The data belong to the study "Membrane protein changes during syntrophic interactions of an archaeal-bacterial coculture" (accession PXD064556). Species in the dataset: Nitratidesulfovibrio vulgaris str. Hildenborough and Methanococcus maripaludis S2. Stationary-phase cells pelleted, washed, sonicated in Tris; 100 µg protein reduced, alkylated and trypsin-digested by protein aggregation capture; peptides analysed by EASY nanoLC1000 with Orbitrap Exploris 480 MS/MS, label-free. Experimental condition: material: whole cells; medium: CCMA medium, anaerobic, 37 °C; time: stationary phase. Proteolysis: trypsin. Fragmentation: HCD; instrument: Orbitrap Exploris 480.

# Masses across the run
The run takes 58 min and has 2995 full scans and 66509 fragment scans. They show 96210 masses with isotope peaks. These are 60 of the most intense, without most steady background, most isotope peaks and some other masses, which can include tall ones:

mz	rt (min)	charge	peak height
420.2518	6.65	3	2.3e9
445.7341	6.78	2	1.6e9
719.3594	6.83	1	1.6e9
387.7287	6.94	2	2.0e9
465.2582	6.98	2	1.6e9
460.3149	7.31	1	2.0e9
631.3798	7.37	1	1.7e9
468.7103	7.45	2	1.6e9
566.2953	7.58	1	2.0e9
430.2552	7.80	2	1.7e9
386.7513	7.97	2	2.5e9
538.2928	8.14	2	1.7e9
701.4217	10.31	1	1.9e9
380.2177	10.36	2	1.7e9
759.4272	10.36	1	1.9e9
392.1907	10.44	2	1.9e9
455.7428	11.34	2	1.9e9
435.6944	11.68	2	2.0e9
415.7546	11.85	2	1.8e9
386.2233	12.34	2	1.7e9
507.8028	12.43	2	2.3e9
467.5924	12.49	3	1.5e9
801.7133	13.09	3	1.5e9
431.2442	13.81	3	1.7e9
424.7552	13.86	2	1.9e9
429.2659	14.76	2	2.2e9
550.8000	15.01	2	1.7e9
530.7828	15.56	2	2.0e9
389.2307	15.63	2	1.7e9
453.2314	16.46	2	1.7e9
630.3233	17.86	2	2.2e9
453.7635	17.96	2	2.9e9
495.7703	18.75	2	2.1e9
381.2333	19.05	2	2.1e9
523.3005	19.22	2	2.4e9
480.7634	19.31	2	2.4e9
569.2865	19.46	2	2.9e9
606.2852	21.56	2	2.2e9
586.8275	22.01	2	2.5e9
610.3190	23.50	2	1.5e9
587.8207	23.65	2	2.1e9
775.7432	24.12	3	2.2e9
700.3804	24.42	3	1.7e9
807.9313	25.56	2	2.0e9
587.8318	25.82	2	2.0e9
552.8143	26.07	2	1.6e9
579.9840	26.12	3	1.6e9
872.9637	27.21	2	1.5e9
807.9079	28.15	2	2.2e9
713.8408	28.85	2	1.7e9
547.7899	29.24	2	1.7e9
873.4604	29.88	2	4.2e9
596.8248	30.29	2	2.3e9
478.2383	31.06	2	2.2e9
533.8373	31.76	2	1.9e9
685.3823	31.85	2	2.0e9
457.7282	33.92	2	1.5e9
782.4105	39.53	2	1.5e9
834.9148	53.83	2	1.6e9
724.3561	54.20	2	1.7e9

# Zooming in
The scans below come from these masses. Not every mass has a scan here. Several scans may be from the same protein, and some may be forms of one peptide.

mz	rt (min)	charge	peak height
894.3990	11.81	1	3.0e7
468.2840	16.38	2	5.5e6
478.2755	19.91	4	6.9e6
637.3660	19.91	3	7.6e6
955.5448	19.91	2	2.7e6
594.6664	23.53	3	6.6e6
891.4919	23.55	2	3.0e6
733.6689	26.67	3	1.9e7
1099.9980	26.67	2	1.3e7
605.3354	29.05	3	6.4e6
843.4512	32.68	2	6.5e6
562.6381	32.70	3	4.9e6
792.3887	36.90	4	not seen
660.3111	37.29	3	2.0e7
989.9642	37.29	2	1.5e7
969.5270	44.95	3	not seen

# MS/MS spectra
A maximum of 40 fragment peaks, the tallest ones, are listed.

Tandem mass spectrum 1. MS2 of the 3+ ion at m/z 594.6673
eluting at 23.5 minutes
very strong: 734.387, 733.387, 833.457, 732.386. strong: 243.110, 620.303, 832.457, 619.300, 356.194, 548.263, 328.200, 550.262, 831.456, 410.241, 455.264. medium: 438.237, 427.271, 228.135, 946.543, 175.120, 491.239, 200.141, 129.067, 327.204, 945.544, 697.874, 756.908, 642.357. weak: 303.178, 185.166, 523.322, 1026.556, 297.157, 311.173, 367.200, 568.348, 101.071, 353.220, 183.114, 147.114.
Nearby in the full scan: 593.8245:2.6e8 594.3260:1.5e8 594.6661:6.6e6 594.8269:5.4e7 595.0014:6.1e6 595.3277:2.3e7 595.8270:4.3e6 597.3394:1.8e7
Fragment matches: y1 +K (147.11), y9 (1026.56), y12(2+) +GTV (642.36), y14(2+) +TQ (756.91), y13-NH3(2+) (697.87), b4-H2O (353.22), imm Q (101.07)
Leading candidate: LGVTQGTVSNHISVLEK
Posterior probability: 90%
Runners-up: -
Probable co-eluting peptide: GANLVIAGGMGAR [z=2] - b2 (129.07), y1 (175.12), b3 (243.11), y3 (303.18), b4 (356.19), b5 (455.26), y5 (491.24), y6 (548.26), b6 (568.35), y7 (619.30), y8 (732.39), y9 (831.46)

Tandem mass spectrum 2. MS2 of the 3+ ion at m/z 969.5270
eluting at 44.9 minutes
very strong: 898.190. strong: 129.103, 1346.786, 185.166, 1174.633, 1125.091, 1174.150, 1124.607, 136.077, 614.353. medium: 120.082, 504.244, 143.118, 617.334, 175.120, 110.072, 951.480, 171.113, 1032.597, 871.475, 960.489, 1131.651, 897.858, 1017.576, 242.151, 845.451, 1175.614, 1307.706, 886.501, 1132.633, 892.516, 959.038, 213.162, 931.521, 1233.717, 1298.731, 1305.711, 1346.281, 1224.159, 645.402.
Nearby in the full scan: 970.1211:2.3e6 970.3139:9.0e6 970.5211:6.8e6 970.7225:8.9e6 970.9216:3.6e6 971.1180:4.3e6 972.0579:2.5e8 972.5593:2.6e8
Fragment matches: none
Leading candidate: unassigned

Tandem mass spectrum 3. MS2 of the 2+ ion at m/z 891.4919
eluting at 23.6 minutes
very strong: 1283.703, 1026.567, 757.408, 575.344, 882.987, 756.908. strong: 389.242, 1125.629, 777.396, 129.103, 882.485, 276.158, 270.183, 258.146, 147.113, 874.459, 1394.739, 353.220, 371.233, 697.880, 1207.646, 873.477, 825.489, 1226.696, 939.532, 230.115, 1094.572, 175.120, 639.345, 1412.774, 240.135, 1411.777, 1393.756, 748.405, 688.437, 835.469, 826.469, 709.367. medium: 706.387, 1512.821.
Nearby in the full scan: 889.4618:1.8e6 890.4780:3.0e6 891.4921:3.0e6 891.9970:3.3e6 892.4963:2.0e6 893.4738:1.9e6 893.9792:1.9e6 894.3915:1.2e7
Same neutral mass as scan 1, at another charge and at about the same time. The peaks in common include that scan's y1, y9 and y14(2+).
Fragment matches: y1 +K (147.11), y2 +E (276.16), y3 +L (389.24), y5 +SV (575.34), y6 +I (688.44), y7 +H (825.49), y8 +N (939.53), y9 +S (1026.57), y10 +V (1125.63), y11 +T (1226.70), y12 +G (1283.70), y13 +Q (1411.78), y13(2+) (706.39), y14 +T (1512.82), y14(2+) (756.91), b3 +LGV (270.18), b4 +T (371.23), b11 (1094.57), b12 +I (1207.65), b14 +SV (1393.76), y1-H2O (129.10), y2-H2O (258.15), y13-NH3 (1394.74), y13-NH3(2+) (697.88), y14-NH3(2+) (748.41), b4-H2O (353.22), b7-H2O (639.35), precursor-H2O(2+) (882.49), precursor-NH3(2+) (882.99), int(TQ) (230.12), y14(2+)+i (757.41), y13+i (1412.77)
Leading candidate: LGVTQGTVSNHISVLEK
Posterior probability: 99%
Runners-up: -

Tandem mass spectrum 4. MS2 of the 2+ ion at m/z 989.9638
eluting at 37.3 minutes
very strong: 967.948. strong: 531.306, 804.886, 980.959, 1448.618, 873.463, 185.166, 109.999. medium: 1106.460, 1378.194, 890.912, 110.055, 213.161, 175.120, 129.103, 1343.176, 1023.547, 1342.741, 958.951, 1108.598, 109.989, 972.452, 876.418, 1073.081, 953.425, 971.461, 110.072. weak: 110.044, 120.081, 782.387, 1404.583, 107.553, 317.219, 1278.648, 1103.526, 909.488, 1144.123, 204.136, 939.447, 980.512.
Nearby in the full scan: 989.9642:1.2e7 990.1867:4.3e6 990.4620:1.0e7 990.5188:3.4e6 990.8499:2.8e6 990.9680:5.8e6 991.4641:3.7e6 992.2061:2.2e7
Fragment matches: y1 +R (175.12), y4 +WLG (531.31), y7 +VQD (873.46), y9 +DD (1103.53), y13(2+) (804.89), y15(2+) +GD (890.91), y16(2+) +P (939.45), b10 (1106.46), b13 +VQD (1448.62), y8-NH3 (971.46), precursor-H2O(2+) (980.96), imm F (120.08)
Leading candidate: TPGDMAFRDDVQDWLGR
Posterior probability: 90%
Runners-up: -

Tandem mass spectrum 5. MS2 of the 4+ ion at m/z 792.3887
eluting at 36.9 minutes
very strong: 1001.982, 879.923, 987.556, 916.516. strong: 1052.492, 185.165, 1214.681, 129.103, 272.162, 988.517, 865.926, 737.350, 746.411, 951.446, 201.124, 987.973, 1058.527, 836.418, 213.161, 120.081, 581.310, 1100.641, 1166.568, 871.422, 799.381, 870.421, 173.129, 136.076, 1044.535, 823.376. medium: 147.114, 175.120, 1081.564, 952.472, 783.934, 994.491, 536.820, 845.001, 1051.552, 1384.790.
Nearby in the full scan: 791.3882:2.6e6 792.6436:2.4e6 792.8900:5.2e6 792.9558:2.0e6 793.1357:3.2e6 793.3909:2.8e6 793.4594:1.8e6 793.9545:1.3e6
Fragment matches: none
Leading candidate: unassigned

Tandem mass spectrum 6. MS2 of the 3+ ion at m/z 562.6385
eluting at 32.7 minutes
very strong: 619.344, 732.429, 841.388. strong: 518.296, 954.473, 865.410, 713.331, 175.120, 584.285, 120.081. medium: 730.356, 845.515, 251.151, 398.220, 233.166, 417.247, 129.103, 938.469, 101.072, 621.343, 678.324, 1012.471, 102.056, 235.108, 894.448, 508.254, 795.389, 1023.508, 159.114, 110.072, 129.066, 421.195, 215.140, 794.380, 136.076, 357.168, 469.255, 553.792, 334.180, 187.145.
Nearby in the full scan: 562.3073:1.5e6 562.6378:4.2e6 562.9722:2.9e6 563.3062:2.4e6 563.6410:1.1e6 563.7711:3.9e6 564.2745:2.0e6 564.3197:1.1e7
Fragment matches: y1 +R (175.12), y3 +LE (417.25), y4 +T (518.30), y5 +T (619.34), y6 +I (732.43), y7 +I (845.52), b2 +LH (251.15), b3 +F (398.22), b4 +A (469.26), b5 +D (584.29), b6 +E (713.33), b6(2+) (357.17), b7 +Q (841.39), b7(2+) (421.20), b8 +I (954.47), int(IT-CO) (187.15), int(IT) (215.14), imm Q (101.07), imm E (102.06), imm H (110.07), imm F (120.08)
Leading candidate: LHFADEQIITTLER
Posterior probability: 99%
Runners-up: -

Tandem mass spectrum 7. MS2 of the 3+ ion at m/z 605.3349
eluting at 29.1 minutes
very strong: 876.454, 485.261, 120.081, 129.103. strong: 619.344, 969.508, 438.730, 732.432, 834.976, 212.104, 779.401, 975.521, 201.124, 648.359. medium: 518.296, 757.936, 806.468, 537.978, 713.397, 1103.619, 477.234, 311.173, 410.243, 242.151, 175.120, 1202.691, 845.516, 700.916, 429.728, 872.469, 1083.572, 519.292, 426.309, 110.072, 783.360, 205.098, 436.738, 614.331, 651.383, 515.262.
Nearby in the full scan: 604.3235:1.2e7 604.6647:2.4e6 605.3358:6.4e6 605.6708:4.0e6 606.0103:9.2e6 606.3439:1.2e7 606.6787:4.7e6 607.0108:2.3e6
Relative to scan 6, this peptide measures about 128.09 Da heavier. The peaks in common include that scan's y1, y4, y5, y6 and y7.
Fragment matches: y1 +R (175.12), y4 +TLE (518.30), y5 +T (619.34), y6 +I (732.43), y7 +I (845.52), imm H (110.07), imm F (120.08)
Leading candidate: KLHFADEQIITTLER
Posterior probability: 90%
Runners-up: -

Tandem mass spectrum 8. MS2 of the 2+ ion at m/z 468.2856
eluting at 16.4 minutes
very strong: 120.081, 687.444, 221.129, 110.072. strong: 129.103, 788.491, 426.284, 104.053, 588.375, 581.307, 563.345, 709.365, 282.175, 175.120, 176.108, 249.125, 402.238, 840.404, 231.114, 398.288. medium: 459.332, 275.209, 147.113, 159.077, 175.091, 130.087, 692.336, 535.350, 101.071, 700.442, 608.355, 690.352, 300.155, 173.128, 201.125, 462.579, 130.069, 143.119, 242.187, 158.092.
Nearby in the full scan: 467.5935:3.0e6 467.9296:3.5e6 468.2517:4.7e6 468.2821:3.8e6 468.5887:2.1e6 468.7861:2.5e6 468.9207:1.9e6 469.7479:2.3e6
Fragment matches: y1 +K (147.11), y2 +K (275.21), y4 +AL (459.33), y5 +E (588.38), y6 +V (687.44), y7 +T (788.49), b2 +FT (249.13), y1-H2O (129.10), y1-NH3 (130.09), b2-H2O (231.11), a2 (221.13), int(TV-CO) (173.13), int(TV) (201.13), int(LK) (242.19), int(VEA) (300.16), imm F (120.08)
Leading candidate: FTVEALKK
Posterior probability: 99%
Runners-up: -

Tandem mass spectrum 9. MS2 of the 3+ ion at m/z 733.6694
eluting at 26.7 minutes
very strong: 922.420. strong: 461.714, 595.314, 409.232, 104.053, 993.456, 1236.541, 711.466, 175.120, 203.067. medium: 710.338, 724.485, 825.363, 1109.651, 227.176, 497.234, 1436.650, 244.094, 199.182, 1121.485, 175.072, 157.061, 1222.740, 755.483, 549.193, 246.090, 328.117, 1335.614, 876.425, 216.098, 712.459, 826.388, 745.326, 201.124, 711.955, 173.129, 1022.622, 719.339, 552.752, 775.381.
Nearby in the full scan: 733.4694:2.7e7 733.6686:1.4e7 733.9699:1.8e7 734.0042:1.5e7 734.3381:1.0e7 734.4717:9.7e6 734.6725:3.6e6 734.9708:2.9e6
Fragment matches: y1 +R (175.12), y3 +PH (409.23), y4 +W (595.31), y5 +D (710.34), y6 +D (825.36), y7 +P (922.42), y7(2+) (461.71), y8 +A (993.46), y8(2+) (497.23), y10 +DQ (1236.54), y11 +V (1335.61), y12 +T (1436.65), y13(2+) +L (775.38), y15(2+) +TT (876.43), b2 +SD (203.07), b5 +MNT (549.19), y9-NH3(2+) (552.75), b7-H2O (745.33), a2 (175.07), int(TV-CO) (173.13), int(TV) (201.12), int(NT) (216.10), int(DQ) (244.09), int(MN) (246.09), int(PDD) (328.12), imm M (104.05)
Leading candidate: SDMNTTLTVDQAPDDWPHR
Posterior probability: 99%
Runners-up: -

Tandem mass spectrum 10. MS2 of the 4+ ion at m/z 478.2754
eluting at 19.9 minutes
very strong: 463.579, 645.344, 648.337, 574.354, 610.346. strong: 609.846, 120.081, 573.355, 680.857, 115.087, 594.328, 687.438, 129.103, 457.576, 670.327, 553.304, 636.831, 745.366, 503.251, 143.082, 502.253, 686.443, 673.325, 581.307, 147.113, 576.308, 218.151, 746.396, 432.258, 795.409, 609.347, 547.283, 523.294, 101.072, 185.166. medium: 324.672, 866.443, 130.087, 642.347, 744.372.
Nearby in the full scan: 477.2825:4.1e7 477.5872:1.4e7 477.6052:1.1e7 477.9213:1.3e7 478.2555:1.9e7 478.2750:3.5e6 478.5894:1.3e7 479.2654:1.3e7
Fragment matches: y1 +K (147.11), y12(2+) (642.35), y1-H2O (129.10), y1-NH3 (130.09), b6-NH3 (610.35), imm Q (101.07)
Leading candidate: KLGVTQGTVSNHISVLEK
Posterior probability: 60%
Runners-up: MIIIPGPTSQNLAKEVAK, 10%; something else, 30%
Another sequence also explains some of the peaks.

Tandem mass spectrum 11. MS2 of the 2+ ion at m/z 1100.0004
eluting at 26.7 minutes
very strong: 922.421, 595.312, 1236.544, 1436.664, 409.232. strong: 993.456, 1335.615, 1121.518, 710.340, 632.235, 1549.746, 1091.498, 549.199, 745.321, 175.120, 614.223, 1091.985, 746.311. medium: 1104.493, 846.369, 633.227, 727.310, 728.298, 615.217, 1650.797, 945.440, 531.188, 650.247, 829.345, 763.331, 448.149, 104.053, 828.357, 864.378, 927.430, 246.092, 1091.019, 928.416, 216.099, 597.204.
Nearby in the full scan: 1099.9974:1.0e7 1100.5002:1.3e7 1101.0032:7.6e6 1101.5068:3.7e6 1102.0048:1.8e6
The same neutral mass as scan 9, at another charge and at about the same time. Recurring here: scan 9's y3, y4, y5, y7, y8, y10, y11 and y12.
Fragment matches: y1 +R (175.12), y3 +PH (409.23), y4 +W (595.31), y5 +D (710.34), y7 +PD (922.42), y8 +A (993.46), y9 +Q (1121.52), y10 +D (1236.54), y11 +V (1335.62), y12 +T (1436.66), y13 +L (1549.75), y14 +T (1650.80), b4 (448.15), b5 +T (549.20), b6 +T (650.25), b7 +L (763.33), b8 +T (864.38), y9-NH3 (1104.49), b5-H2O (531.19), b6-H2O (632.24), b6-NH3 (633.23), b7-H2O (745.32), b7-NH3 (746.31), b8-H2O (846.37), b9-H2O (945.44), int(NT) (216.10), int(MN) (246.09), imm M (104.05)
Leading candidate: SDMNTTLTVDQAPDDWPHR
Posterior probability: 99%
Runners-up: -

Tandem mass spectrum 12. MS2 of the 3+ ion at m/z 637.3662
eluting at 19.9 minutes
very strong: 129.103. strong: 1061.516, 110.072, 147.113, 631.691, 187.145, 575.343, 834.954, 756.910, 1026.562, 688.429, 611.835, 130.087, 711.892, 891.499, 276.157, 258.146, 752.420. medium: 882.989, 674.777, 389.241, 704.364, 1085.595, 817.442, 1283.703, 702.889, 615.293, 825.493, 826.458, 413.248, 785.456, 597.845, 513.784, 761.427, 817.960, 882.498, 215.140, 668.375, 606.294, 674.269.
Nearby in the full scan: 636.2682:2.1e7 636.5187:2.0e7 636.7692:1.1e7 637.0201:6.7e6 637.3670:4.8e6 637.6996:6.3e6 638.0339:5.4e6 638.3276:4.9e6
Compared with scan 1, this peptide measures about 128.10 Da heavier. Recurring here: that scan's y1, y9 and y14(2+).
Fragment matches: y1 +K (147.11), y2 +E (276.16), y3 +L (389.24), y5 +SV (575.34), y6 +I (688.43), y7 +H (825.49), y7(2+) (413.25), y9 +SN (1026.56), y9(2+) (513.78), y12 +GTV (1283.70), y14(2+) +TQ (756.91), y16(2+) +GV (834.95), y17(2+) +L (891.50), b8 (785.46), b11 +VSN (1085.60), b12(2+) +H (611.84), b13(2+) +I (668.38), b14(2+) +S (711.89), b15(2+) +V (761.43), b16(2+) +L (817.96), b17(2+) +E (882.50), y1-H2O (129.10), y1-NH3 (130.09), y2-H2O (258.15), y17-NH3(2+) (882.99), b14-H2O(2+) (702.89), b15-H2O(2+) (752.42), precursor-NH3(3+) (631.69), imm H (110.07)
Leading candidate: KLGVTQGTVSNHISVLEK
Posterior probability: 99%
Runners-up: -

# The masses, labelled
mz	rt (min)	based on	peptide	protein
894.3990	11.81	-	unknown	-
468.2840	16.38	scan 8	FTVEALKK	Hydrogenase, putative (Q729F2)
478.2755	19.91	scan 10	KLGVTQGTVSNHISVLEK (uncertain)	Transcriptional regulator, LysR Family Member (Q6LWJ7), if the peptide is right
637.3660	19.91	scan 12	KLGVTQGTVSNHISVLEK	Transcriptional regulator, LysR Family Member (Q6LWJ7)
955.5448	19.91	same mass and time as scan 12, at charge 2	KLGVTQGTVSNHISVLEK	Transcriptional regulator, LysR Family Member (Q6LWJ7)
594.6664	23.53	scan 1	LGVTQGTVSNHISVLEK	Transcriptional regulator, LysR Family Member (Q6LWJ7)
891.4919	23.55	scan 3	LGVTQGTVSNHISVLEK	Transcriptional regulator, LysR Family Member (Q6LWJ7)
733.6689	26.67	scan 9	SDMNTTLTVDQAPDDWPHR	Hydrogenase, putative (Q729F2)
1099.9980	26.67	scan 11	SDMNTTLTVDQAPDDWPHR	Hydrogenase, putative (Q729F2)
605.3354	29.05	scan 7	KLHFADEQIITTLER	Hydrogenase, putative (Q729F2)
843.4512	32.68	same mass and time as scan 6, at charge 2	LHFADEQIITTLER	Hydrogenase, putative (Q729F2)
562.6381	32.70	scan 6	LHFADEQIITTLER	Hydrogenase, putative (Q729F2)
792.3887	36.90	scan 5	unknown	-
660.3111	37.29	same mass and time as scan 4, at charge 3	TPGDMAFRDDVQDWLGR	Hydrogenase, putative (Q729F2)
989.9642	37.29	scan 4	TPGDMAFRDDVQDWLGR	Hydrogenase, putative (Q729F2)
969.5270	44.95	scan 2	unknown	-

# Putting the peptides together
- Scans 1, 3 and 12: 2 peptides of Transcriptional regulator, LysR Family Member (MMP1712, Q6LWJ7, Methanococcus maripaludis). These scans cover residues 26-43 of its 296 residues. Scan 10 may belong here too.
- Scans 4, 6, 7, 8, 9 and 11: 5 peptides of Hydrogenase, putative (DVU_2399, Q729F2, Nitratidesulfovibrio vulgaris). These scans cover residues 158-193 and 224-245 of its 283 residues.